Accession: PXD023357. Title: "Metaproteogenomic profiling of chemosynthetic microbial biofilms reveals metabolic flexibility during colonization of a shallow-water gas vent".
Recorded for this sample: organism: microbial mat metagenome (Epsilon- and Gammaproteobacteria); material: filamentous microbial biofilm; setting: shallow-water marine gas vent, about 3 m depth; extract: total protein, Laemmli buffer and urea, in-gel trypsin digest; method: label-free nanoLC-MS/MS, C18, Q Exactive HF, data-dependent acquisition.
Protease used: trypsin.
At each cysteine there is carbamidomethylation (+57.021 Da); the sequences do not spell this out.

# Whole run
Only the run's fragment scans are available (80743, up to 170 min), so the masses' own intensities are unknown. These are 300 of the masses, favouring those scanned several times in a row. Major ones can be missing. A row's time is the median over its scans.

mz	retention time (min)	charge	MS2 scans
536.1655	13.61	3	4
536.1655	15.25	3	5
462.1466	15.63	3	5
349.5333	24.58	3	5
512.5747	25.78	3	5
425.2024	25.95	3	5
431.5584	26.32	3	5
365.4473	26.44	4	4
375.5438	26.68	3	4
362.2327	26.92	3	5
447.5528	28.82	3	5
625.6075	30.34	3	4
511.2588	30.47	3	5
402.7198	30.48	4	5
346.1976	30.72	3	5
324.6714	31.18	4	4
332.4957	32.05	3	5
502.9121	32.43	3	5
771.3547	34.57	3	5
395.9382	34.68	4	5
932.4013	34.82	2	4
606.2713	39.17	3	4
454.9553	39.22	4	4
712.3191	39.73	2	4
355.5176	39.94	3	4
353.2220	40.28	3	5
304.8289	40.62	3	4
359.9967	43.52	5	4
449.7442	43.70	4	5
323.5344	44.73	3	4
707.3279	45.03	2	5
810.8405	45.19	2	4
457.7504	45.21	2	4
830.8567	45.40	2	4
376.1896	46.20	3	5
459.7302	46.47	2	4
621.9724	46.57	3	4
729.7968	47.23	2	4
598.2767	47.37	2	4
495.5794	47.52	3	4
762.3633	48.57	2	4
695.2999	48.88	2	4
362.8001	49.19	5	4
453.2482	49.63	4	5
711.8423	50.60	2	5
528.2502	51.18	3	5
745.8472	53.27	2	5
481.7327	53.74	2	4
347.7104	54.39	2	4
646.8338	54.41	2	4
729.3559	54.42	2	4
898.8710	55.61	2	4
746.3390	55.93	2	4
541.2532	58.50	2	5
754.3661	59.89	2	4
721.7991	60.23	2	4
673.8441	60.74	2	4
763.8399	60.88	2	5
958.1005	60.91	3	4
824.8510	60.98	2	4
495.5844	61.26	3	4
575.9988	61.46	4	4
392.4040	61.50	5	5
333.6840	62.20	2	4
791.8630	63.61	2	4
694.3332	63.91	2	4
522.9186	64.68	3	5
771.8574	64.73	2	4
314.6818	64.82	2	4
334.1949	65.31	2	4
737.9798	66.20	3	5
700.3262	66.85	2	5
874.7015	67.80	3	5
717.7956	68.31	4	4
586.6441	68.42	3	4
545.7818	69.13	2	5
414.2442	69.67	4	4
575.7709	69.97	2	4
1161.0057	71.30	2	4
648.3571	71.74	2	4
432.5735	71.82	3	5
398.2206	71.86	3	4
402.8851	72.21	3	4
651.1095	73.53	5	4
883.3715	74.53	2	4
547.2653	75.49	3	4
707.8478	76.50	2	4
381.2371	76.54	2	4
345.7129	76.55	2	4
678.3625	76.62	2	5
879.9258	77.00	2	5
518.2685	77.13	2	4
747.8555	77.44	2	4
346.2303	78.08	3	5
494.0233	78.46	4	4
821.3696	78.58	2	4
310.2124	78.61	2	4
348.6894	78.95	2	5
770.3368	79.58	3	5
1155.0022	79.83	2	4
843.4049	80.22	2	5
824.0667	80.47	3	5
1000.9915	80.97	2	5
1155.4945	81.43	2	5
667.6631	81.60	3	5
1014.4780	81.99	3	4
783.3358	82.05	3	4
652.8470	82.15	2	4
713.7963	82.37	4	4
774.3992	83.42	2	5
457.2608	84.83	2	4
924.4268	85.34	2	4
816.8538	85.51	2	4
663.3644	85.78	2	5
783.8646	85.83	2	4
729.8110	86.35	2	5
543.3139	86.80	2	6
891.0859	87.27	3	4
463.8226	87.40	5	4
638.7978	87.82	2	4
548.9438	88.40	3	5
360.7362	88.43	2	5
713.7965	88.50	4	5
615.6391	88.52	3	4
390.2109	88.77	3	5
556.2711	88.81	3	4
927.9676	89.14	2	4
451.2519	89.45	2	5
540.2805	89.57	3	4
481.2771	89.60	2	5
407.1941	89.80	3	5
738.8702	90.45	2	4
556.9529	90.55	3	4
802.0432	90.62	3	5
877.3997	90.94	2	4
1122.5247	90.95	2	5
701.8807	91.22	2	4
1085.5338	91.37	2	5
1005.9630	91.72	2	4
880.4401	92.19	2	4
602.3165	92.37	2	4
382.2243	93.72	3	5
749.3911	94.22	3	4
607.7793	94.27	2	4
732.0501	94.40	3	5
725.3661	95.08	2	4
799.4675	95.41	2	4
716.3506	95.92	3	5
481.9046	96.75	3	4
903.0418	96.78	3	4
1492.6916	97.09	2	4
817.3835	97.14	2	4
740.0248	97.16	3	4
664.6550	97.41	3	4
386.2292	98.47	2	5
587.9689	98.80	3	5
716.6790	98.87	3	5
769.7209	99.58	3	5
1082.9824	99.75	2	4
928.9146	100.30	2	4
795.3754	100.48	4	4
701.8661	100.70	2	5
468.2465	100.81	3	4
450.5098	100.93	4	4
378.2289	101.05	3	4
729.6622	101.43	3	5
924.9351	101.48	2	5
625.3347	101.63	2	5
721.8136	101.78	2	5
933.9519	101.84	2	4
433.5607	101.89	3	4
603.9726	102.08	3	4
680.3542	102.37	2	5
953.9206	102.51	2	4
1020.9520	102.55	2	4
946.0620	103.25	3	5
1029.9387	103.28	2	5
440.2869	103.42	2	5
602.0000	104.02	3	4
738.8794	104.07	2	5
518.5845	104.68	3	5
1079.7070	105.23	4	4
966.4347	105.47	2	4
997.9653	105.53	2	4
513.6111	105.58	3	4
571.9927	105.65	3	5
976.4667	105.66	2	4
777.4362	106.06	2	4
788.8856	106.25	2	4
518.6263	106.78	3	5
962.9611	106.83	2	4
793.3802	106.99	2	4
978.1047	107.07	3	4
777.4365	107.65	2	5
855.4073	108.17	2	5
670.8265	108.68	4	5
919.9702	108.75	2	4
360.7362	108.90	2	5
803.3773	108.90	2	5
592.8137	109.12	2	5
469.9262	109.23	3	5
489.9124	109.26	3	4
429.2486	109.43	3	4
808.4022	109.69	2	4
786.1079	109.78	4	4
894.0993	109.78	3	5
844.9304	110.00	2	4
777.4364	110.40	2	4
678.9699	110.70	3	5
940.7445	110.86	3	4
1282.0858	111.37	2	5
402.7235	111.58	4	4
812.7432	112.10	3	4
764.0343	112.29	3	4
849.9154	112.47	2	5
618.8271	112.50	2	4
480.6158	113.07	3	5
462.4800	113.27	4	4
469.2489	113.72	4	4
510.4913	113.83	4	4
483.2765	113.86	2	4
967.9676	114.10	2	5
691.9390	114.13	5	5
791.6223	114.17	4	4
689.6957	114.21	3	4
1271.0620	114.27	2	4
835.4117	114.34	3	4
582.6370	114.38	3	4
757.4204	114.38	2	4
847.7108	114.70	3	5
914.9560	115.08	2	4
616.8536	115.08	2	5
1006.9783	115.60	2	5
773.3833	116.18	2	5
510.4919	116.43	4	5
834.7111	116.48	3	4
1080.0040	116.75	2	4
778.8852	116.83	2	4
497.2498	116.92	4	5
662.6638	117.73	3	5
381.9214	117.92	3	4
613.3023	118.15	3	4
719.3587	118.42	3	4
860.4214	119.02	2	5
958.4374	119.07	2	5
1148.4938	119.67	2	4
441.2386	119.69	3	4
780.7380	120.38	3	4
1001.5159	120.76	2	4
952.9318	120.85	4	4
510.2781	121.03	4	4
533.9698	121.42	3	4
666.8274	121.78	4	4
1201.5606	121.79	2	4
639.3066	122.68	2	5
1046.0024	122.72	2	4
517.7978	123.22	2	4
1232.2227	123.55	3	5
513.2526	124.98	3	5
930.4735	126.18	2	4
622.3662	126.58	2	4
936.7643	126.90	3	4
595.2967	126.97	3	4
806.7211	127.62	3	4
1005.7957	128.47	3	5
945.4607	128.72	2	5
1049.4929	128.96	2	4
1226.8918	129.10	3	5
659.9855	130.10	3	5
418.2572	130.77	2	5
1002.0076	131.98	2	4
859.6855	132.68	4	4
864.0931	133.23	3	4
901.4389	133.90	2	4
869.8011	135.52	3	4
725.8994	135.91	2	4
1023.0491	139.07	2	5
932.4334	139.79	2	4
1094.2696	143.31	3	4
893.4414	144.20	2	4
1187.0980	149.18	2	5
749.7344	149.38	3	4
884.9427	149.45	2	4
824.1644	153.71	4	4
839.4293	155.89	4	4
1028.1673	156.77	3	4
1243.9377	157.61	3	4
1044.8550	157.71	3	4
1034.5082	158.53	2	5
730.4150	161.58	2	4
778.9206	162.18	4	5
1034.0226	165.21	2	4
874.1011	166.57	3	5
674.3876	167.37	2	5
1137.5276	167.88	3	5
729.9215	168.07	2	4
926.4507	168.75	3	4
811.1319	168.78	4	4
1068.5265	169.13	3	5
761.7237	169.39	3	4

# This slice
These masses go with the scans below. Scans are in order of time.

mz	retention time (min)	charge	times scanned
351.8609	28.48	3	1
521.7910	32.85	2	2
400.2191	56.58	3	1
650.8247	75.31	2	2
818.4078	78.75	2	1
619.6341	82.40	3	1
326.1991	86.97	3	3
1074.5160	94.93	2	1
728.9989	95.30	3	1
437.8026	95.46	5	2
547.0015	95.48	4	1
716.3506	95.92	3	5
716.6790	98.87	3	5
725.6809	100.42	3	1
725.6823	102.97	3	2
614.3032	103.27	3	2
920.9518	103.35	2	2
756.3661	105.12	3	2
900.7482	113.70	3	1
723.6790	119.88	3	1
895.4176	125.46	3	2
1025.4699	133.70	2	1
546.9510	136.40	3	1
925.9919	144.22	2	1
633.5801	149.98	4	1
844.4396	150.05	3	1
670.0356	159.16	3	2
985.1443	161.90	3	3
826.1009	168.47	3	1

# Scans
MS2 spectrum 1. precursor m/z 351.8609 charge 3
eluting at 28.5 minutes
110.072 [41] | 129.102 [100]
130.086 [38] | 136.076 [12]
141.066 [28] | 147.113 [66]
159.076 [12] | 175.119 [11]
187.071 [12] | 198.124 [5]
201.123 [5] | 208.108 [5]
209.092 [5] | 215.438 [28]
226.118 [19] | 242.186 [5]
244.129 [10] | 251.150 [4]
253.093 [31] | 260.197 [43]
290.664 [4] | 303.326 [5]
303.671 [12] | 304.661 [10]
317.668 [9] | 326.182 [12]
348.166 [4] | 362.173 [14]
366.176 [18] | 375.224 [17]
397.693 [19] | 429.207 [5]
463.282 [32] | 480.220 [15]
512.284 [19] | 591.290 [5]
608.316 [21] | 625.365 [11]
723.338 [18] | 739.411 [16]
Peptide candidates:
1. ADKNLHDIK [0.99]
Ion assignments: 110.072 = H immonium, 129.102 = y1-H2O, 130.086 = y1-NH3, 147.113 = y1, 159.076 = a2, 187.071 = b2, 242.186 = y2-H2O, 260.197 = y2, 366.176 = internal LHD, 375.224 = y3, 397.693 = b7++, 429.207 = b4, 480.220 = internal NLHD, 512.284 = y4, 625.365 = y5, 739.411 = y6

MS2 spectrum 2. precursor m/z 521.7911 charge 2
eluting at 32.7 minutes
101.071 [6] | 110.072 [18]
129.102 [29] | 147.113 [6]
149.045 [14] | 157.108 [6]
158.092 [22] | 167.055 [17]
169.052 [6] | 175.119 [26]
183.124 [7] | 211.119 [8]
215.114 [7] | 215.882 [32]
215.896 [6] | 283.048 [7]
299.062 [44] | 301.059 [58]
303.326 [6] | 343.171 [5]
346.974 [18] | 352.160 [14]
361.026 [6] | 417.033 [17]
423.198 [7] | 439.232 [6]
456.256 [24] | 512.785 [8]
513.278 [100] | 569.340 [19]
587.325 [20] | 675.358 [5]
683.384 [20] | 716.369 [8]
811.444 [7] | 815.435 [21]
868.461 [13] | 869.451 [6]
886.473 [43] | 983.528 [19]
Peptide candidates:
1. RAVELNQGR [0.99]
Ion assignments: 101.071 = Q immonium, 157.108 = y1-H2O, 158.092 = y1-NH3, 175.119 = y1, 211.119 = b2-NH3, 215.114 = y2-NH3, 343.171 = y3-NH3, 439.232 = b4-NH3, 456.256 = b4, 512.785 = p-H2O++, 513.278 = p-NH3++, 569.340 = b5, 587.325 = y5, 683.384 = b6, 716.369 = y6, 811.444 = b7, 815.435 = y7, 868.461 = b8, 869.451 = y8-NH3, 886.473 = y8

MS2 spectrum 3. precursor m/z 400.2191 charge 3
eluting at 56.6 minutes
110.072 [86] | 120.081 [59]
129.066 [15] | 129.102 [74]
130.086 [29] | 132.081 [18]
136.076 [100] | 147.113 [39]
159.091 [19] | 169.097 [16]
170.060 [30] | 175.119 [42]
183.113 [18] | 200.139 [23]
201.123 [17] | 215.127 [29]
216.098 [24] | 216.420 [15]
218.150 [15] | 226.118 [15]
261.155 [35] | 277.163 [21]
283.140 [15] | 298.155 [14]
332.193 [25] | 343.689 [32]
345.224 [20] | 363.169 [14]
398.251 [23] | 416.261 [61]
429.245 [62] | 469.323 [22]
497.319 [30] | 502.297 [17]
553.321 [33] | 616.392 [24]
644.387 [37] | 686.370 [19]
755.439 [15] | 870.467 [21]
Peptide candidates:
1. TNIDGTHSLLK [0.90]
Ion assignments: 110.072 = H immonium, 129.102 = y1-H2O, 130.086 = y1-NH3, 147.113 = y1, 216.098 = b2, 755.439 = y7, 870.467 = y8
Probably co-isolated: RLQVFHAVAR/3 at m/z 399.57, with 175.119 = y1, 345.224 = y3, 398.251 = b3, 416.261 = y4, 497.319 = b4, 553.321 = y5, 644.387 = b5

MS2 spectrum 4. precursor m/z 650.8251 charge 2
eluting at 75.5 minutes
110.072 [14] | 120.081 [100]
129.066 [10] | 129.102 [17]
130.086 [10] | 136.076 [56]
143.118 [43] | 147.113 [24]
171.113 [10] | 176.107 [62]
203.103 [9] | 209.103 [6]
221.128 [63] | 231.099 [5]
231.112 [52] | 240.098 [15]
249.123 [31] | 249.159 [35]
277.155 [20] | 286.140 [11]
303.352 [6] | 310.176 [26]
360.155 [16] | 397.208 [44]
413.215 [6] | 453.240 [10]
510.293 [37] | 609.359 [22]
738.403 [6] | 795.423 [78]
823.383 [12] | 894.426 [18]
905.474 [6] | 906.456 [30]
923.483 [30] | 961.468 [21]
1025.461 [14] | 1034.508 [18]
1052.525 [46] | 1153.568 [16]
Peptide candidates:
1. FTEQGEVLSYK [0.99]
Ion assignments: 120.081 = F immonium, 129.102 = y1-H2O, 130.086 = y1-NH3, 136.076 = Y immonium, 147.113 = y1, 203.103 = internal TE-CO, 221.128 = a2, 231.099 = internal TE, 231.112 = b2-H2O, 249.123 = b2, 286.140 = internal GEV, 310.176 = y2, 360.155 = b3-H2O, 397.208 = y3, 453.240 = y8-H2O++, 510.293 = y4, 609.359 = y5, 738.403 = y6, 795.423 = y7, 905.474 = y8-H2O, 906.456 = y8-NH3, 923.483 = y8, 1034.508 = y9-H2O, 1052.525 = y9, 1153.568 = y10

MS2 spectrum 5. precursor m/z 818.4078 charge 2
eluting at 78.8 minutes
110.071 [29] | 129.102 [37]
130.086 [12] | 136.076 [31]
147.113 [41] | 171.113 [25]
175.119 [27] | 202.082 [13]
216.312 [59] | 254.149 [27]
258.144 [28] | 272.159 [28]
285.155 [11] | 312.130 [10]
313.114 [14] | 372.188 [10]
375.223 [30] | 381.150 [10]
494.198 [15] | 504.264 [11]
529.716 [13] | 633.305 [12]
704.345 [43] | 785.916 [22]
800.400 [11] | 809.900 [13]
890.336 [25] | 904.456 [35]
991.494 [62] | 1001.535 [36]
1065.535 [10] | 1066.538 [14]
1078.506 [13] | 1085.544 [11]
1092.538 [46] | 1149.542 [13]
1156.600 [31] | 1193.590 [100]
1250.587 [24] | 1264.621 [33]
Peptide candidates:
1. IGNSATTSSIAEEVEK [0.99]
Ion assignments: 129.102 = y1-H2O, 130.086 = y1-NH3, 147.113 = y1, 171.113 = b2, 202.082 = internal NS, 254.149 = internal SIA-H2O, 258.144 = y2-H2O, 272.159 = internal SIA, 285.155 = b3, 372.188 = b4, 375.223 = y3, 504.264 = y4, 633.305 = y5, 704.345 = y6, 800.400 = y7-NH3, 809.900 = p-NH3++, 904.456 = y8, 991.494 = y9, 1092.538 = y10, 1193.590 = y11, 1264.621 = y12

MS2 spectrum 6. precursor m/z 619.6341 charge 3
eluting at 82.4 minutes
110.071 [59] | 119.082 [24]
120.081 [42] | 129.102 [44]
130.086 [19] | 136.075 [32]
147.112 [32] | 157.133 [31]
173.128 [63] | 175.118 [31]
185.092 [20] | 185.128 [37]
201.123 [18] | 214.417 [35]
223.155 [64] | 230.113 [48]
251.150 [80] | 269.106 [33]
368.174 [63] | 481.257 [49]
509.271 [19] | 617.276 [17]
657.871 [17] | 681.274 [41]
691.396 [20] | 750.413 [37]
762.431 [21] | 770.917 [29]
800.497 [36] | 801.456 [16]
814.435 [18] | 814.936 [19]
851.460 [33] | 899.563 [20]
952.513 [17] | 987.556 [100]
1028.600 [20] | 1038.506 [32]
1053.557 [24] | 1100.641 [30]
Peptide candidates:
1. MHVIPLANSNVEEM[Oxidation]EK [0.90]
Ion assignments: 110.071 = H immonium, 129.102 = y1-H2O, 130.086 = y1-NH3, 147.112 = y1, 269.106 = b2, 368.174 = b3, 481.257 = b4, 617.276 = y5-CH4SO, 681.274 = y5, 691.396 = b6, 762.431 = b7

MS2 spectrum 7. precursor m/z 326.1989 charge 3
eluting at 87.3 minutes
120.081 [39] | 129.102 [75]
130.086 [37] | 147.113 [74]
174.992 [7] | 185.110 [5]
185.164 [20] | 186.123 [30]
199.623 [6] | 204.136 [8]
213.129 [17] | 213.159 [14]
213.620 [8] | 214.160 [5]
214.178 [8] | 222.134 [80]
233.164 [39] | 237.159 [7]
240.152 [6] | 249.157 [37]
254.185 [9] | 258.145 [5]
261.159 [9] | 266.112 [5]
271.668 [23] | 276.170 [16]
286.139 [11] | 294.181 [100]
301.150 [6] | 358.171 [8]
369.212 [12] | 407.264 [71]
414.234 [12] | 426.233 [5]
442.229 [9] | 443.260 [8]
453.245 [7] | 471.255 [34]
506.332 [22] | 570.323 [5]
Peptide candidates:
1. GKN[Deamidated]GLVLFK [0.98]
Ion assignments: 120.081 = F immonium, 129.102 = y1-H2O, 130.086 = y1-NH3, 147.113 = y1, 185.164 = internal LV-CO, 186.123 = b2, 204.136 = y3++, 213.159 = internal LV, 214.160 = internal LV M+1, 233.164 = internal LF-CO, 261.159 = internal LF, 276.170 = y2-H2O, 286.139 = internal N[Deamidated]GL, 294.181 = y2, 301.150 = b3, 358.171 = b4, 407.264 = y3, 414.234 = internal KN[Deamidated]GL, 443.260 = a5, 453.245 = b5-H2O, 471.255 = b5, 506.332 = y4, 570.323 = b6

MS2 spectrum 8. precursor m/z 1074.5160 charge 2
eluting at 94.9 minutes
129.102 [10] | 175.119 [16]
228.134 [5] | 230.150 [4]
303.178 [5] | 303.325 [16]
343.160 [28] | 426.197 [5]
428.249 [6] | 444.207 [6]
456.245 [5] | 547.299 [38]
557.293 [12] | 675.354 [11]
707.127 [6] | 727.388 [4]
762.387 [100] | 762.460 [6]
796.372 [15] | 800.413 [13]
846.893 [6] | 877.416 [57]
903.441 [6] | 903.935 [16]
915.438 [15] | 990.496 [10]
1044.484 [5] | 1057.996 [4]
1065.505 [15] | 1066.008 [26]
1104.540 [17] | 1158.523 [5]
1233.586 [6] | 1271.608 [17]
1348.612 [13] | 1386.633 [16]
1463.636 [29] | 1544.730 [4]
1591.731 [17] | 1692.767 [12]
Peptide candidates:
1. GGLDLTKDDENIN[Deamidated]SQPFQR [0.99]
Ion assignments: 175.119 = y1, 228.134 = b3, 230.150 = internal TK, 303.178 = y2, 343.160 = b4, 428.249 = a5, 444.207 = internal IN[Deamidated]SQ, 456.245 = b5, 547.299 = y4, 557.293 = b6, 675.354 = y5, 762.387 = y6, 796.372 = y13++, 800.413 = b8, 846.893 = y14++, 877.416 = y7, 903.441 = y15++, 915.438 = b9, 990.496 = y8, 1044.484 = b10, 1065.505 = p-H2O++, 1066.008 = p-NH3++, 1104.540 = y9, 1158.523 = b11, 1233.586 = y10, 1271.608 = b12, 1348.612 = y11, 1386.633 = b13, 1463.636 = y12, 1591.731 = y13, 1692.767 = y14

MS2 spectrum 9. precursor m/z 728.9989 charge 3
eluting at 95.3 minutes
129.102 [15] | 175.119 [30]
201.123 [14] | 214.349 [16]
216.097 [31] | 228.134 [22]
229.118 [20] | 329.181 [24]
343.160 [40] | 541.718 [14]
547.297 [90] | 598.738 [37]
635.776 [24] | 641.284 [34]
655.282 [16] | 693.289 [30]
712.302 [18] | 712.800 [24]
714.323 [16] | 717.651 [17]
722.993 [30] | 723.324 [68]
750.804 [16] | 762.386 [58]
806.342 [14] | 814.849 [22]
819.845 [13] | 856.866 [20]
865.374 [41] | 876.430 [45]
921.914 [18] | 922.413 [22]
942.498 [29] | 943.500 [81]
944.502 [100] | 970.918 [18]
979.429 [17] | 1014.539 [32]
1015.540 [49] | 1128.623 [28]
Against scan 8, this peptide measures about 36.96 Da heavier. The peaks in common include scan 8's b3, b4, y1, y4 and y6. Shifted by that mass, divided by the ion's charge: scan 8's y13++ to 814.849, y14++ to 865.374, y15++ to 921.914.
Peptide candidates:
1. GGLDLTKDDENINSQPFQR with a calcium ion in place of two protons (+37.947 Da); the site is not settled [0.90]
Ion assignments: 175.119 = y1, 201.123 = internal LD-CO, 216.097 = internal SQ, 228.134 = b3, 229.118 = internal LD, 343.160 = b4, 541.718 = b10++, 547.297 = y4, 598.738 = b11++, 655.282 = b12++, 693.289 = y11++, 712.302 = b13++, 712.800 = b13++ M+1, 722.993 = p-H2O+++, 723.324 = p-NH3+++, 750.804 = y12++, 762.386 = y6, 806.342 = y13-NH3++, 814.849 = y13++, 819.845 = b15++, 856.866 = y14-NH3++, 865.374 = y14++, 876.430 = y7, 921.914 = y15++, 922.413 = y15++ M+1, 970.918 = y16-NH3++, 979.429 = y16++

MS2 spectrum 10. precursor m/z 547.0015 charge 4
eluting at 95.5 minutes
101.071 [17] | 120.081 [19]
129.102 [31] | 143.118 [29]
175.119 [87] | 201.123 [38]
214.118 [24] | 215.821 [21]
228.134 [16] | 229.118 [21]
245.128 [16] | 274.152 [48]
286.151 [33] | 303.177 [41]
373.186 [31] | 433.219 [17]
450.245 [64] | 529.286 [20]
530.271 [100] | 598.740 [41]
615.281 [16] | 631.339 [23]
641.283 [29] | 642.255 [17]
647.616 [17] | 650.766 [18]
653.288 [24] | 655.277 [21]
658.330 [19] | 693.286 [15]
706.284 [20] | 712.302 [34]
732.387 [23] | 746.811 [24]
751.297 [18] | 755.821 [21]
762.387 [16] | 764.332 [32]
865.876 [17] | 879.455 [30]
Same neutral mass as scan 9, in a different charge state and at about the same time. A modification may sit on another residue here, which would move the fragments between the two sites. Recurring here: that scan's b3, b11++, b12++, b13++, y1, y6 and y11++.
Peptide candidates:
1. GGLDLTKDDENINSQPFQR with a calcium ion in place of two protons (+37.947 Da) (unlocalised) [0.90]
Ion assignments: 101.071 = Q immonium, 120.081 = F immonium, 175.119 = y1, 201.123 = internal LD-CO, 228.134 = b3, 229.118 = internal LD, 245.128 = internal PF, 274.152 = y4++, 286.151 = y2-NH3, 303.177 = y2, 373.186 = y6-NH3++, 433.219 = y3-NH3, 450.245 = y3, 529.286 = y4-H2O, 530.271 = y4-NH3, 598.740 = b11++, 653.288 = y16+++, 655.277 = b12++, 658.330 = y5-NH3, 693.286 = y11++, 712.302 = b13++, 746.811 = b14-H2O++, 755.821 = b14++, 762.387 = y6

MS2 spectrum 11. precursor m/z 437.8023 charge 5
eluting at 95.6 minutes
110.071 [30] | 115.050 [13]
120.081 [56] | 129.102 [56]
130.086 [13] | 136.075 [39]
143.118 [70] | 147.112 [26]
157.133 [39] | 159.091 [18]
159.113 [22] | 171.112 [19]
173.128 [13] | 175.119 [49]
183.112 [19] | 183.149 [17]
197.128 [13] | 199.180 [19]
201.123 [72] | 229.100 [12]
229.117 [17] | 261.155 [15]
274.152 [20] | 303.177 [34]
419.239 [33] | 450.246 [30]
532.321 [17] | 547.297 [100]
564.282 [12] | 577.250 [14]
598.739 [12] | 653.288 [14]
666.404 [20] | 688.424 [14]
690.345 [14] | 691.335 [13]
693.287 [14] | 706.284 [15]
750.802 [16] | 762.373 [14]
The same neutral mass as scan 9, at another charge and at about the same time. A modification may sit on another residue here, which would move the fragments between the two sites. The peaks in common include scan 9's b11++, y1, y4, y11++ and y12++.
Peptide candidates:
1. GGLDLTKDDENINSQPFQR plus a calcium ion in place of two protons (+37.947 Da), site not determined [0.90]
Ion assignments: 115.050 = b2, 120.081 = F immonium, 175.119 = y1, 274.152 = y4++, 303.177 = y2, 450.246 = y3, 547.297 = y4, 577.250 = y14+++, 598.739 = b11++, 653.288 = y16+++, 693.287 = y11++, 750.802 = y12++

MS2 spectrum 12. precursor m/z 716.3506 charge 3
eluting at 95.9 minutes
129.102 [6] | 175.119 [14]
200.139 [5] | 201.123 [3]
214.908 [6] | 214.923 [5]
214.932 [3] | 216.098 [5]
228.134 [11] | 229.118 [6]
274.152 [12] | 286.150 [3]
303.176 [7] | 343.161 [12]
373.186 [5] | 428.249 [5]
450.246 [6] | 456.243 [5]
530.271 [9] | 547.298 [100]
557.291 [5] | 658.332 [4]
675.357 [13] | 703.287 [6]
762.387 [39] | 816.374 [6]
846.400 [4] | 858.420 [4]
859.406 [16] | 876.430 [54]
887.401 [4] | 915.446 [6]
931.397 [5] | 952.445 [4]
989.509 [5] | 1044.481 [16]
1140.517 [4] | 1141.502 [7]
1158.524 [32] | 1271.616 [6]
Relative to scan 8, this peptide measures about 0.99 Da lighter. Shared peaks include scan 8's b10, b11, b12, y1, y2, y4, y5 and y6. Shifted by that mass, divided by the ion's charge: that scan's y7 to 876.430, y8 to 989.509, y14++ to 846.400.
Peptide candidates:
1. GGLDLTKDDENINSQPFQR [0.99]
Ion assignments: 175.119 = y1, 200.139 = a3, 201.123 = internal LD-CO, 216.098 = internal SQ, 228.134 = b3, 229.118 = internal LD, 274.152 = y4++, 286.150 = y2-NH3, 303.176 = y2, 343.161 = b4, 373.186 = y6-NH3++, 428.249 = a5, 450.246 = y3, 456.243 = b5, 530.271 = y4-NH3, 547.298 = y4, 557.291 = b6, 658.332 = y5-NH3, 675.357 = y5, 762.387 = y6, 846.400 = y14++, 858.420 = y7-H2O, 859.406 = y7-NH3, 876.430 = y7, 915.446 = b9, 989.509 = y8, 1044.481 = b10, 1140.517 = b11-H2O, 1141.502 = b11-NH3, 1158.524 = b11, 1271.616 = b12

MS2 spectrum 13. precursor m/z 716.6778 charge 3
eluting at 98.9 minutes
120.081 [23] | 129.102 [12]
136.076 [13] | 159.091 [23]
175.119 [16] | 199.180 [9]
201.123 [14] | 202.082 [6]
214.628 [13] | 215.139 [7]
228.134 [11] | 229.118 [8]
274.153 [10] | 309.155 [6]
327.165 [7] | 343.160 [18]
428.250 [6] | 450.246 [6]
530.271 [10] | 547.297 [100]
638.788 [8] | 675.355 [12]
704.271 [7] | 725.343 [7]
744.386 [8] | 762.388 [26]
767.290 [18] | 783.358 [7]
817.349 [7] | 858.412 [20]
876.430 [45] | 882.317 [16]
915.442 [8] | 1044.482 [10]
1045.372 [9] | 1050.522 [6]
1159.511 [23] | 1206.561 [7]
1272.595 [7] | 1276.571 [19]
Same neutral mass as scan 8, in a different charge state, but 4 min later. A modification may sit on another residue here, which would move the fragments between the two sites. Shared peaks include that scan's b3, b4, b9, b10, y1, y4, y5 and y6.
Peptide candidates:
1. GGLDLTKDDEN[Deamidated]INSQPFQR [0.99]
Ion assignments: 120.081 = F immonium, 175.119 = y1, 201.123 = internal LD-CO, 202.082 = internal NS, 215.139 = internal LT, 228.134 = b3, 229.118 = internal LD, 274.153 = y4++, 343.160 = b4, 450.246 = y3, 530.271 = y4-NH3, 547.297 = y4, 675.355 = y5, 762.388 = y6, 876.430 = y7, 915.442 = b9, 1044.482 = b10, 1159.511 = b11, 1272.595 = b12

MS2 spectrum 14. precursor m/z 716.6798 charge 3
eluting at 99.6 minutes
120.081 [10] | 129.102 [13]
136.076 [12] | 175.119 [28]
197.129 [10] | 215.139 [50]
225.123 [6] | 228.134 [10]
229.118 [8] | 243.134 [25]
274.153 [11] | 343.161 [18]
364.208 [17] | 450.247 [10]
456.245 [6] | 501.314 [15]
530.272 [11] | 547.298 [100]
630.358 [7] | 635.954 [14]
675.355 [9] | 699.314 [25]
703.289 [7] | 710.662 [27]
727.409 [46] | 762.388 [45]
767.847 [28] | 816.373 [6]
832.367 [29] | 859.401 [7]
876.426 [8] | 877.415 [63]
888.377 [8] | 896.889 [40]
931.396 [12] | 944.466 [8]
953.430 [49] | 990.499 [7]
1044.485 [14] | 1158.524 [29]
Same neutral mass as scan 8, at another charge, but 5 min later. Shared peaks include that scan's b10, b11, y1, y4, y5, y6, y7 and y8.
Peptide candidates:
1. GGLDLTKDDENIN[Deamidated]SQPFQR [0.99]
Ion assignments: 120.081 = F immonium, 175.119 = y1, 197.129 = internal LT-H2O, 215.139 = internal LT, 228.134 = b3, 229.118 = internal LD, 274.153 = y4++, 343.161 = b4, 450.247 = y3, 456.245 = b5, 530.272 = y4-NH3, 547.298 = y4, 675.355 = y5, 762.388 = y6, 859.401 = y7-H2O, 877.415 = y7, 990.499 = y8, 1044.485 = b10, 1158.524 = b11

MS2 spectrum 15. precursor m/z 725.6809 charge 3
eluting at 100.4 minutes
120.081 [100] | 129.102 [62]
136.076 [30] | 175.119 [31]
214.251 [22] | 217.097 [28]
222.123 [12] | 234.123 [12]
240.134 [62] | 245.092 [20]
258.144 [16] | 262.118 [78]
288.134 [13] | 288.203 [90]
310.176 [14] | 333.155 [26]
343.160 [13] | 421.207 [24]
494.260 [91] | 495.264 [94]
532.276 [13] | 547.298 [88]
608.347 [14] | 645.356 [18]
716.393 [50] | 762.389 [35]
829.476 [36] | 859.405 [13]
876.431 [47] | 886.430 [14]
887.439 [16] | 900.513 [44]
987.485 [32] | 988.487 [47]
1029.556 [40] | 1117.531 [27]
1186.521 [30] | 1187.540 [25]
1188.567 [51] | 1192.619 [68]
Peptide candidates:
1. GGLDLT[Formyl]KDDENINSQPFQR [0.30]
2. GGLDLTK[Formyl]DDENINSQPFQR [0.10]
Ion assignments, taking the likeliest candidate: 120.081 = F immonium, 175.119 = y1, 343.160 = b4, 495.264 = y8++, 547.298 = y4, 762.389 = y6, 859.405 = y7-NH3, 876.431 = y7, 1186.521 = b11

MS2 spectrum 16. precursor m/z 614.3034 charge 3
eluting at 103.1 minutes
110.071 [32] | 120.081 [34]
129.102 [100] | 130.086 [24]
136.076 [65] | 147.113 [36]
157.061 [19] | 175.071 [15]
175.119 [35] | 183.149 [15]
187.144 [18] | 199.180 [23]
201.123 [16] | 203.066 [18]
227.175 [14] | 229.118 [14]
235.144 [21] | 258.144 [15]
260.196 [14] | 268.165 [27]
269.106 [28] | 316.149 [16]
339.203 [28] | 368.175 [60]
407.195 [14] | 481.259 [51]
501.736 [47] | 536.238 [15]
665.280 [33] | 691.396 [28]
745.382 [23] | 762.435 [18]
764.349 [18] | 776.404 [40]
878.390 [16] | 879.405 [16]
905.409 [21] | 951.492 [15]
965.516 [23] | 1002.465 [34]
Compared with scan 6, the neutral mass is about 15.99 Da lighter. Recurring here: scan 6's b2, b3, b4, b6, b7 and y1. Shifted by that mass: that scan's y5 to 665.280.
Peptide candidates:
1. MHVIPLANSNVEEMEK [0.99]
Ion assignments: 110.071 = H immonium, 129.102 = y1-H2O, 130.086 = y1-NH3, 147.113 = y1, 258.144 = y2-H2O, 269.106 = b2, 368.175 = b3, 407.195 = y3, 481.259 = b4, 536.238 = y4, 665.280 = y5, 691.396 = b6, 762.435 = b7, 764.349 = y6, 878.390 = y7

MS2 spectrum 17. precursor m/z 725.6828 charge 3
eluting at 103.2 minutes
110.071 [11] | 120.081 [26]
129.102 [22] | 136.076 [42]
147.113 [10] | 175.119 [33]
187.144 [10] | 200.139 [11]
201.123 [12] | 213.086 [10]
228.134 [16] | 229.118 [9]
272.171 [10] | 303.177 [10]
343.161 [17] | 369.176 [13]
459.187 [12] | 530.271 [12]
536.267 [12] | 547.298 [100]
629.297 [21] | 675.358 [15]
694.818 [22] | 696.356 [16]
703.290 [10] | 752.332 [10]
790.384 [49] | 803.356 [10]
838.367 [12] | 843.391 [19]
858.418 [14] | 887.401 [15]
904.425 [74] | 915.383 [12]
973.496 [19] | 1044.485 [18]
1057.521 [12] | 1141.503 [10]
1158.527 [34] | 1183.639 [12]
Against scan 12, the neutral mass is about 28.00 Da heavier. The peaks in common include that scan's b3, b4, b10, b11, y1, y2, y4 and y5. Shifted by that mass: that scan's y6 to 790.384, y7 to 904.425.
Peptide candidates:
1. GGLDLTKDDENINS[Formyl]QPFQR [0.90]
Ion assignments: 120.081 = F immonium, 175.119 = y1, 200.139 = a3, 201.123 = internal LD-CO, 228.134 = b3, 229.118 = internal LD, 303.177 = y2, 343.161 = b4, 530.271 = y4-NH3, 547.298 = y4, 675.358 = y5, 790.384 = y6, 887.401 = y7-NH3, 904.425 = y7, 1044.485 = b10, 1141.503 = b11-NH3, 1158.527 = b11

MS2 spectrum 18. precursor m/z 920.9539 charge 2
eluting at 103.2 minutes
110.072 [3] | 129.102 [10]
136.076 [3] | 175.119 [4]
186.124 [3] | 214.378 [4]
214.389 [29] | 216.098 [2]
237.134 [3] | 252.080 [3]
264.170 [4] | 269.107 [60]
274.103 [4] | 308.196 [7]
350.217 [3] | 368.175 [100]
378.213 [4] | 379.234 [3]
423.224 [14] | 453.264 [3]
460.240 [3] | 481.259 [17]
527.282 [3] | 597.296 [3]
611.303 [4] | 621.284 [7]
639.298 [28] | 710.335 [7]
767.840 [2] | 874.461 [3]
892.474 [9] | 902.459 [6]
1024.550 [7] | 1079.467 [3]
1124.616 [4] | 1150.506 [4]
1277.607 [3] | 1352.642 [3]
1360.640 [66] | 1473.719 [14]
Same neutral mass as scan 16, at another charge and at about the same time. The peaks in common include scan 16's b2, b3 and b4.
Peptide candidates:
1. MHVIPLANSNVEEMEK [0.90]
Ion assignments: 110.072 = H immonium, 129.102 = y1-H2O, 237.134 = internal HV, 269.107 = b2, 350.217 = internal HVI, 368.175 = b3, 453.264 = a4, 481.259 = b4, 597.296 = internal PLANSN, 1079.467 = y9, 1150.506 = y10, 1360.640 = y12, 1473.719 = y13

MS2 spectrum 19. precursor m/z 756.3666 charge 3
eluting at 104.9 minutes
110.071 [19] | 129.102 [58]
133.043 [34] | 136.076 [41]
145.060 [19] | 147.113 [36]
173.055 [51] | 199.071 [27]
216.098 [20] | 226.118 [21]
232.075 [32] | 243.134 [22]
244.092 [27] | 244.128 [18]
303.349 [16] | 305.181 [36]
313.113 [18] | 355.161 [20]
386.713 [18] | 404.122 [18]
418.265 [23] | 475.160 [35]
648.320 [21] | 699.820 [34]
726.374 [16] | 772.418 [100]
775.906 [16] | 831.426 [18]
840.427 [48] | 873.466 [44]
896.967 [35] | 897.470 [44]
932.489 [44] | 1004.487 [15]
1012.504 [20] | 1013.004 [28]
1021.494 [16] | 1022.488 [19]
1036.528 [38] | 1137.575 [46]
Peptide candidates:
1. N[Deamidated]GACAIEVADKTYTPQEISAK [0.98]
Ion assignments: 129.102 = y1-H2O, 133.043 = C(cam) immonium, 136.076 = Y immonium, 145.060 = a2, 147.113 = y1, 173.055 = b2, 216.098 = a3, 226.118 = internal PQ, 232.075 = internal AC, 243.134 = internal IE, 244.092 = b3, 244.128 = internal DK, 305.181 = y3, 355.161 = internal PQE, 386.713 = y7++, 404.122 = b4, 418.265 = y4, 475.160 = b5, 726.374 = y13++, 772.418 = y7, 775.906 = y14++, 831.426 = y15-H2O++, 840.427 = y15++, 873.466 = y8, 896.967 = y16++, 897.470 = y16++ M+1, 932.489 = y17++, 1012.504 = y18++, 1013.004 = y18++ M+1, 1036.528 = y9, 1137.575 = y10

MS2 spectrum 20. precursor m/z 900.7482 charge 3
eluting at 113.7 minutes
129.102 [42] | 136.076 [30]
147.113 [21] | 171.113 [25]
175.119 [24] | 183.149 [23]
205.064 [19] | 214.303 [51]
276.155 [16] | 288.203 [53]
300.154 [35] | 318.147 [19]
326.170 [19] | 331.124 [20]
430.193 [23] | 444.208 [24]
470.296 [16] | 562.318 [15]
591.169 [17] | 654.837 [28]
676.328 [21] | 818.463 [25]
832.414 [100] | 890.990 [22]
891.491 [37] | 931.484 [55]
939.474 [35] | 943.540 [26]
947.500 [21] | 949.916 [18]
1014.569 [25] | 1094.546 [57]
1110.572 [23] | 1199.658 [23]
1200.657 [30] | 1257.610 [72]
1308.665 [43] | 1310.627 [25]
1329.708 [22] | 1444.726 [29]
Peptide candidates:
1. LGELEM[Oxidation]ICADEDPTYESDVKIEK [0.90]
Ion assignments: 129.102 = y1-H2O, 136.076 = Y immonium, 147.113 = y1, 171.113 = b2, 276.155 = y2, 300.154 = b3, 470.296 = internal VKIE, 654.837 = y11++, 818.463 = y7, 947.500 = y8, 949.916 = y16++, 1110.572 = y9, 1308.665 = y11

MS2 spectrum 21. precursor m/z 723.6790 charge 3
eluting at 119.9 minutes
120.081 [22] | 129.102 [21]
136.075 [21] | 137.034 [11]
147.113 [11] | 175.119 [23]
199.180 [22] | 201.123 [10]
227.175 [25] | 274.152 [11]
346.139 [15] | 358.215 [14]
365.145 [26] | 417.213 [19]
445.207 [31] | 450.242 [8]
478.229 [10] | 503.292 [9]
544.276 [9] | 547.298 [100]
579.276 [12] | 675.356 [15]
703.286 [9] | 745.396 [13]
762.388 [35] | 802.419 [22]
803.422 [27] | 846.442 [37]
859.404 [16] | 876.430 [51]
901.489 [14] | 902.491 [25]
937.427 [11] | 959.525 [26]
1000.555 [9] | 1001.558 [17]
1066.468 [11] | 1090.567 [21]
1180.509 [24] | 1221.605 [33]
Compared with scan 12, this peptide measures about 21.99 Da heavier. The peaks in common include that scan's y1, y3, y4, y4++, y5, y6 and y7. Shifted by that mass: scan 12's b4 to 365.145, b5 to 478.229, b6 to 579.276, b9 to 937.427, b10 to 1066.468.
Peptide candidates:
1. GGLDLTKDDENINSQPFQR with a sodium ion in place of a proton (+21.982 Da) (unlocalised) [0.90]
Ion assignments: 120.081 = F immonium, 175.119 = y1, 274.152 = y4++, 365.145 = b4, 450.242 = y3, 478.229 = b5, 547.298 = y4, 579.276 = b6, 675.356 = y5, 762.388 = y6, 859.404 = y7-NH3, 876.430 = y7, 937.427 = b9, 1066.468 = b10, 1180.509 = b11

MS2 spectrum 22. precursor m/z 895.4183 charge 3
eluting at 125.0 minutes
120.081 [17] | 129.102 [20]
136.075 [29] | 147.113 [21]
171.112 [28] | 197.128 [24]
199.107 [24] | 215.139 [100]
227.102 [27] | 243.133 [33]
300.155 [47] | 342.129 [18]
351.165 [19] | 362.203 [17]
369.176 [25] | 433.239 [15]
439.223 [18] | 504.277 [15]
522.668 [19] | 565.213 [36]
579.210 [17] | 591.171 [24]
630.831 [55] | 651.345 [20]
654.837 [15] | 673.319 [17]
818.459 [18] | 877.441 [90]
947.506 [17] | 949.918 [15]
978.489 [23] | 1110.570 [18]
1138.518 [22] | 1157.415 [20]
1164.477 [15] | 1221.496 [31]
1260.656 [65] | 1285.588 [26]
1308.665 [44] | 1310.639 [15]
Against scan 20, this peptide measures about 15.99 Da lighter. Shared peaks include that scan's b3, y1, y7, y8, y9, y11, y11++ and y16++.
Peptide candidates:
1. LGELEMICADEDPTYESDVKIEK [0.90]
Ion assignments: 129.102 = y1-H2O, 136.075 = Y immonium, 147.113 = y1, 171.112 = b2, 300.155 = b3, 342.129 = internal EDP, 654.837 = y11++, 673.319 = b6, 818.459 = y7, 947.506 = y8, 949.918 = y16++, 1110.570 = y9, 1308.665 = y11
Probably co-isolated: EIPEDGMCHCGIFCTPEFAASQK/3 at m/z 895.38, with 243.133 = b2, 362.203 = y3, 433.239 = y4, 504.277 = y5, 651.345 = y6, 877.441 = y8, 978.489 = y9, 1138.518 = y10, 1285.588 = y11

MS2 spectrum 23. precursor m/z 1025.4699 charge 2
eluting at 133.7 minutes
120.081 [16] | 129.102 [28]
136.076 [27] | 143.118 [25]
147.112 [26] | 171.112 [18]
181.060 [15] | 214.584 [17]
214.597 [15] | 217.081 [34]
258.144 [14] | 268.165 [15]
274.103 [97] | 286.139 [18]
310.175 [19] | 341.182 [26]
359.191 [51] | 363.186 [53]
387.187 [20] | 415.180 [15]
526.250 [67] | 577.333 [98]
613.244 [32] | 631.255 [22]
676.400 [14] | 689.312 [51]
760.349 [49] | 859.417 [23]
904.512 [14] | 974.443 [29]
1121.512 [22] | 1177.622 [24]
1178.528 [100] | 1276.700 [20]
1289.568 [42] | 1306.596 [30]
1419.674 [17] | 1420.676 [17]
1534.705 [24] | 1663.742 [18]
Peptide candidates:
1. TDGIEDLQGFDVAYYSEK [0.99]
Ion assignments: 120.081 = F immonium, 129.102 = y1-H2O, 136.076 = Y immonium, 143.118 = internal GI-CO, 147.112 = y1, 171.112 = internal GI, 217.081 = b2, 258.144 = y2-H2O, 274.103 = b3, 286.139 = internal DGI, 359.191 = a4, 363.186 = y3, 387.187 = b4, 415.180 = internal DGIE, 526.250 = y4, 613.244 = b6-H2O, 631.255 = b6, 689.312 = y5, 760.349 = y6, 859.417 = y7, 974.443 = y8, 1121.512 = y9, 1178.528 = y10, 1289.568 = y11-NH3, 1306.596 = y11, 1419.674 = y12, 1420.676 = y12 M+1, 1534.705 = y13, 1663.742 = y14
Probably co-isolated: GCNQSEVVCLVEVPAVYK/2 at m/z 1026.00, with 310.175 = y2, 577.333 = y5, 676.400 = y6, 904.512 = y8, 1177.622 = y10, 1276.700 = y11

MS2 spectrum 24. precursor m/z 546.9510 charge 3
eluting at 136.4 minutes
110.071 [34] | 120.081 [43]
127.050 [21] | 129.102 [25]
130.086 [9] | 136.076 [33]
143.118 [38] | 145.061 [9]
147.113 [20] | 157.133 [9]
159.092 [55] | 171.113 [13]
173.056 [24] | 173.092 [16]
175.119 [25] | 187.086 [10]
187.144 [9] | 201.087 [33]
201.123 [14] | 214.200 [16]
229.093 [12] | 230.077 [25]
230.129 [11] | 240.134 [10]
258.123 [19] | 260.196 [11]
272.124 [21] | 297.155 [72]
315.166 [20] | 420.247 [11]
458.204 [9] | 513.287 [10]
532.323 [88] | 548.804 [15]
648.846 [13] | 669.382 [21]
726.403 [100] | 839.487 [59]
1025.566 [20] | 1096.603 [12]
Peptide candidates:
1. GDGIAEAWLGHPIFR [0.99]
Ion assignments: 110.071 = H immonium, 120.081 = F immonium, 143.118 = internal GI-CO, 145.061 = a2, 159.092 = W immonium, 171.113 = internal GI, 173.056 = b2, 173.092 = internal AE-CO, 175.119 = y1, 201.087 = internal AE, 230.077 = b3, 230.129 = internal AW-CO, 258.123 = internal AW, 272.124 = internal AEA, 420.247 = y7++, 458.204 = internal AEAW, 513.287 = y8++, 532.323 = y4, 548.804 = y9++, 648.846 = y11++, 669.382 = y5, 726.403 = y6, 839.487 = y7, 1025.566 = y8, 1096.603 = y9

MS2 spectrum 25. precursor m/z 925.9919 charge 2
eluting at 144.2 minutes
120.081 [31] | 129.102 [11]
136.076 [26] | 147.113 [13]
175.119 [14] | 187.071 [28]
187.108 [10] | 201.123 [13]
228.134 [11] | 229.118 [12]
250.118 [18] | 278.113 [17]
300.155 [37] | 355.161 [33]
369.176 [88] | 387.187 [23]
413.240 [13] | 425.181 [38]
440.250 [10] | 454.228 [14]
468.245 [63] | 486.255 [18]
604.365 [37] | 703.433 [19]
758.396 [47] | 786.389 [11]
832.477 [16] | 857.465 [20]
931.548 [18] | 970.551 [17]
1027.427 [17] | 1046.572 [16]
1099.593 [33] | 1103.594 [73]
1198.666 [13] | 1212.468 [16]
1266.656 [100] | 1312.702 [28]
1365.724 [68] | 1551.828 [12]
Peptide candidates:
1. DALSVVYGDVEVGSTLVK [0.99]
Ion assignments: 129.102 = y1-H2O, 136.076 = Y immonium, 147.113 = y1, 187.071 = b2, 187.108 = internal SV, 201.123 = internal LS, 229.118 = internal VE, 300.155 = b3, 369.176 = b4-H2O, 387.187 = b4, 468.245 = b5-H2O, 486.255 = b5, 604.365 = y6, 703.433 = y7, 832.477 = y8, 931.548 = y9, 1046.572 = y10, 1103.594 = y11, 1266.656 = y12, 1365.724 = y13, 1551.828 = y15

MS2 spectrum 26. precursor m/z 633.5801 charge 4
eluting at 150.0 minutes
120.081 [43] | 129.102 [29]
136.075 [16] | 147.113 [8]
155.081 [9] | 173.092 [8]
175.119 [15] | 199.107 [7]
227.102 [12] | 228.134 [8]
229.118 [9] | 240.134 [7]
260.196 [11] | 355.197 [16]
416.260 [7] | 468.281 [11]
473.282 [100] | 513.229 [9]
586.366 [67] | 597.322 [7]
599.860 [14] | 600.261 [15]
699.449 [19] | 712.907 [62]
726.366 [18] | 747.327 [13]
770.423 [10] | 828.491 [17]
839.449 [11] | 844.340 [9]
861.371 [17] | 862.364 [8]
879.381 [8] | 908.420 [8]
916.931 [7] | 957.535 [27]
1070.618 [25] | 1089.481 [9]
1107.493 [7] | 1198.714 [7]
Peptide candidates:
1. EASKDSFNLDPEKLEEILGQIR [0.99]
Ion assignments: 120.081 = F immonium, 173.092 = a2, 175.119 = y1, 199.107 = internal PE-CO, 227.102 = internal PE, 228.134 = internal NL, 229.118 = internal LD, 355.197 = internal PEK, 416.260 = y3, 468.281 = internal PEKL, 473.282 = y4, 513.229 = b5-H2O, 586.366 = y5, 597.322 = internal PEKLE, 599.860 = y10++, 600.261 = b6-H2O, 699.449 = y6, 712.907 = y12++, 726.366 = internal PEKLEE, 747.327 = b7-H2O, 770.423 = y13++, 828.491 = y7, 861.371 = b8-H2O, 862.364 = b8-NH3, 879.381 = b8, 908.420 = b16-NH3++, 916.931 = b16++, 957.535 = y8, 1070.618 = y9, 1089.481 = b10-H2O, 1107.493 = b10, 1198.714 = y10

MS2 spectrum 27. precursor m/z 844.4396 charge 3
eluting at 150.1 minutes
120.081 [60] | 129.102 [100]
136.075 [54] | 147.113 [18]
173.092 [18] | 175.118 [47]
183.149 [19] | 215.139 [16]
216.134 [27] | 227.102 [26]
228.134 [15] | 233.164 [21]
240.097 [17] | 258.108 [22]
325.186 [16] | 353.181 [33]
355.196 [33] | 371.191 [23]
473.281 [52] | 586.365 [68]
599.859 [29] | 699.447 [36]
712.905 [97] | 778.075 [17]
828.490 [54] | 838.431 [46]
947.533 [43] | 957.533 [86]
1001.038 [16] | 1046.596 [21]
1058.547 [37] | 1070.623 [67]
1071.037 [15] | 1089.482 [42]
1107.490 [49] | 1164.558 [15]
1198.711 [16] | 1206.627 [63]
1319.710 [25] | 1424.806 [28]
The same neutral mass as scan 26, in a different charge state and at about the same time. Recurring here: that scan's y5, y6, y7, y8, y9, y10, y10++ and y12++.
Peptide candidates:
1. EASKDSFNLDPEKLEEILGQIR [0.99]
Ion assignments: 120.081 = F immonium, 173.092 = a2, 175.118 = y1, 216.134 = internal SK, 227.102 = internal PE, 228.134 = internal NL, 355.196 = internal PEK, 473.281 = y4, 586.365 = y5, 599.859 = y10++, 699.447 = y6, 712.905 = y12++, 828.490 = y7, 838.431 = p-H2O+++, 957.533 = y8, 1001.038 = y17++, 1070.623 = y9, 1089.482 = b10-H2O, 1107.490 = b10, 1198.711 = y10, 1424.806 = y12

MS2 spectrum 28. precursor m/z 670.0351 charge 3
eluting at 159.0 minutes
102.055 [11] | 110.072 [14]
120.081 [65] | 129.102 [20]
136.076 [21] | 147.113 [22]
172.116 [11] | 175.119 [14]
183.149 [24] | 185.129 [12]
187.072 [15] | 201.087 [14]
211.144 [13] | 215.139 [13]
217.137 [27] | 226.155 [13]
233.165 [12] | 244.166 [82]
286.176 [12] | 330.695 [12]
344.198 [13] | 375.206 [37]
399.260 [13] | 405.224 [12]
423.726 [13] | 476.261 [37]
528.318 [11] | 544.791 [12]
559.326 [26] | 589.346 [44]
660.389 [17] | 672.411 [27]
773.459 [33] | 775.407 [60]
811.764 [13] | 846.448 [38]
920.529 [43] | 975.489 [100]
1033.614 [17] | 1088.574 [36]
Peptide candidates:
1. HGPIALADAELFTIALMPK [0.99]
Ion assignments: 102.055 = E immonium, 110.072 = H immonium, 120.081 = F immonium, 129.102 = y1-H2O, 147.113 = y1, 183.149 = internal PI-CO, 185.129 = internal IA, 187.072 = internal AD, 201.087 = internal AE, 211.144 = internal PI, 215.139 = internal TI, 226.155 = y2-H2O, 244.166 = y2, 286.176 = internal TIA, 330.695 = b7++, 375.206 = y3, 399.260 = internal TIAL, 405.224 = b4, 423.726 = b9++, 476.261 = b5, 544.791 = b11++, 559.326 = y5, 589.346 = b6, 660.389 = b7, 672.411 = y6, 773.459 = y7, 775.407 = b8, 846.448 = b9, 920.529 = y8, 975.489 = b10, 1033.614 = y9, 1088.574 = b11

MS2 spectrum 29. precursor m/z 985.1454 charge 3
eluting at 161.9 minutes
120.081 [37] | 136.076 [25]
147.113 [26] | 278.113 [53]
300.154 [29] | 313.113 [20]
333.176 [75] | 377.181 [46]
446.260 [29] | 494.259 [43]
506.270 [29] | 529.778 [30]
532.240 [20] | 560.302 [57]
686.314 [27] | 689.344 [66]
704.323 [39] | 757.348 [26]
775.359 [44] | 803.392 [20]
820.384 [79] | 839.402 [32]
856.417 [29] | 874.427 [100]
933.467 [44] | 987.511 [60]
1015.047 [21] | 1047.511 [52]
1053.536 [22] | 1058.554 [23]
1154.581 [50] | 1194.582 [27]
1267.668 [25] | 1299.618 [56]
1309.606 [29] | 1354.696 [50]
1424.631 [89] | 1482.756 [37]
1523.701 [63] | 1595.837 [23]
Peptide candidates:
1. PDFTATAVLADGQIVEDFNLM[Oxidation]ENLGEK [0.75]
2. PDFTATAVALDGQIVEDFNLM[Oxidation]ENLGEK [0.15]
Ion assignments, taking the likeliest candidate: 120.081 = F immonium, 147.113 = y1, 300.154 = internal LAD, 333.176 = y3, 446.260 = y4, 532.240 = b5, 560.302 = y5, 686.314 = b7-H2O, 689.344 = y6, 704.323 = b7, 803.392 = b8, 987.511 = b10, 1482.756 = b15-NH3

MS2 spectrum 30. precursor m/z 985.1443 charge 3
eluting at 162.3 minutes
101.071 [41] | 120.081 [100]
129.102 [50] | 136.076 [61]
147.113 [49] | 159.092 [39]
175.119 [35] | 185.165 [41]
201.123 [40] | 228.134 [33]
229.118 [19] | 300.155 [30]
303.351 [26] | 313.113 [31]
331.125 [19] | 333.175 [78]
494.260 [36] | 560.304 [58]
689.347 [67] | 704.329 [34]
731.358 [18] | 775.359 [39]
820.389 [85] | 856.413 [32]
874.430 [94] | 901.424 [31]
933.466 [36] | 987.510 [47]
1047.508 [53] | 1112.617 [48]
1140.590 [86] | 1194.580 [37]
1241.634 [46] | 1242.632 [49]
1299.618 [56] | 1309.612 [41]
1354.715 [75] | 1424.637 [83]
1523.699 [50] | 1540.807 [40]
Peptide candidates:
1. P[Oxidation]DFTATAVLADGQIVEDFNLMENLGEK [0.85]
Ion assignments: 101.071 = Q immonium, 120.081 = F immonium, 129.102 = y1-H2O, 147.113 = y1, 300.155 = internal LAD, 333.175 = y3, 560.304 = y5, 689.347 = y6, 820.389 = y7, 933.466 = y8, 1047.508 = y9, 1194.580 = y10, 1309.612 = y11

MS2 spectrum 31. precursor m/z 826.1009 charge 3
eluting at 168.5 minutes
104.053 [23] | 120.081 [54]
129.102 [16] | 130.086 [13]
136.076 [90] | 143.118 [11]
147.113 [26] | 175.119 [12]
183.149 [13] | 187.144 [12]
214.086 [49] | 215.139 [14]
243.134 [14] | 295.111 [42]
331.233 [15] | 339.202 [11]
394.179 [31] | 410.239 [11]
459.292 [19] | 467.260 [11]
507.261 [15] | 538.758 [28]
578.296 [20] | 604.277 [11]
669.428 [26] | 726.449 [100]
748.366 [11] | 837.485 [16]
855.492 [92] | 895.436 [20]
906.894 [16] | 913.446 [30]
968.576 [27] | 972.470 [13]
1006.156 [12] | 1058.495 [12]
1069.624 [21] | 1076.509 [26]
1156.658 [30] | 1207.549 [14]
Peptide candidates:
1. FM[Oxidation]VIASTFYMLSTIEGPIQAIK [0.99]
Ion assignments: 104.053 = M immonium, 120.081 = F immonium, 129.102 = y1-H2O, 130.086 = y1-NH3, 136.076 = Y immonium, 147.113 = y1, 187.144 = internal TI-CO, 215.139 = internal TI, 243.134 = internal IE, 295.111 = b2, 331.233 = y3, 339.202 = internal PIQ, 394.179 = b3, 410.239 = internal PIQA, 459.292 = y4, 507.261 = b4, 578.296 = b5, 669.428 = y6, 726.449 = y7, 748.366 = b7-H2O, 837.485 = y8-H2O, 855.492 = y8, 895.436 = b8-H2O, 913.446 = b8, 968.576 = y9, 1058.495 = b9-H2O, 1069.624 = y10, 1076.509 = b9, 1156.658 = y11, 1207.549 = b10

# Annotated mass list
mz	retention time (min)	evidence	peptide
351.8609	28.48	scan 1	ADKNLHDIK
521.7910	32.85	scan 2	RAVELNQGR
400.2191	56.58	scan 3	TNIDGTHSLLK
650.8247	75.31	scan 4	FTEQGEVLSYK
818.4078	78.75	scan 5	IGNSATTSSIAEEVEK
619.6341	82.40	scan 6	MHVIPLANSNVEEM[Oxidation]EK
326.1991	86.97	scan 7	GKN[Deamidated]GLVLFK
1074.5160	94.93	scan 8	GGLDLTKDDENIN[Deamidated]SQPFQR
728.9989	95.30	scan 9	GGLDLTKDDENINSQPFQR and a calcium ion in place of two protons (+37.947 Da), position not fixed by the fragments
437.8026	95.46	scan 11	GGLDLTKDDENINSQPFQR with a calcium ion in place of two protons (+37.947 Da) (unlocalised)
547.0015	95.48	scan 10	GGLDLTKDDENINSQPFQR, carrying a calcium ion in place of two protons (+37.947 Da) at an undetermined site
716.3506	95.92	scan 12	GGLDLTKDDENINSQPFQR
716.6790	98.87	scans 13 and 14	GGLDLTKDDENIN[Deamidated]SQPFQR
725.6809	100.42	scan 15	GGLDLT[Formyl]KDDENINSQPFQR (only a guess)
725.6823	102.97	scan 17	GGLDLTKDDENINS[Formyl]QPFQR
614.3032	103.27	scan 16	MHVIPLANSNVEEMEK
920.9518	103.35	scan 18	MHVIPLANSNVEEMEK
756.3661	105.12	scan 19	N[Deamidated]GACAIEVADKTYTPQEISAK
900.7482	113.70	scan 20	LGELEM[Oxidation]ICADEDPTYESDVKIEK
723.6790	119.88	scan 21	GGLDLTKDDENINSQPFQR, carrying a sodium ion in place of a proton (+21.982 Da) at an undetermined site
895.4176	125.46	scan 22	LGELEMICADEDPTYESDVKIEK
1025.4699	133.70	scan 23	TDGIEDLQGFDVAYYSEK
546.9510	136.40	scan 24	GDGIAEAWLGHPIFR
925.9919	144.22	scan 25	DALSVVYGDVEVGSTLVK
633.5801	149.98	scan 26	EASKDSFNLDPEKLEEILGQIR
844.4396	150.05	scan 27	EASKDSFNLDPEKLEEILGQIR
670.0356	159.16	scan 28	HGPIALADAELFTIALMPK
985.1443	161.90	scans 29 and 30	P[Oxidation]DFTATAVLADGQIVEDFNLMENLGEK
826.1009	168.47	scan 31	FM[Oxidation]VIASTFYMLSTIEGPIQAIK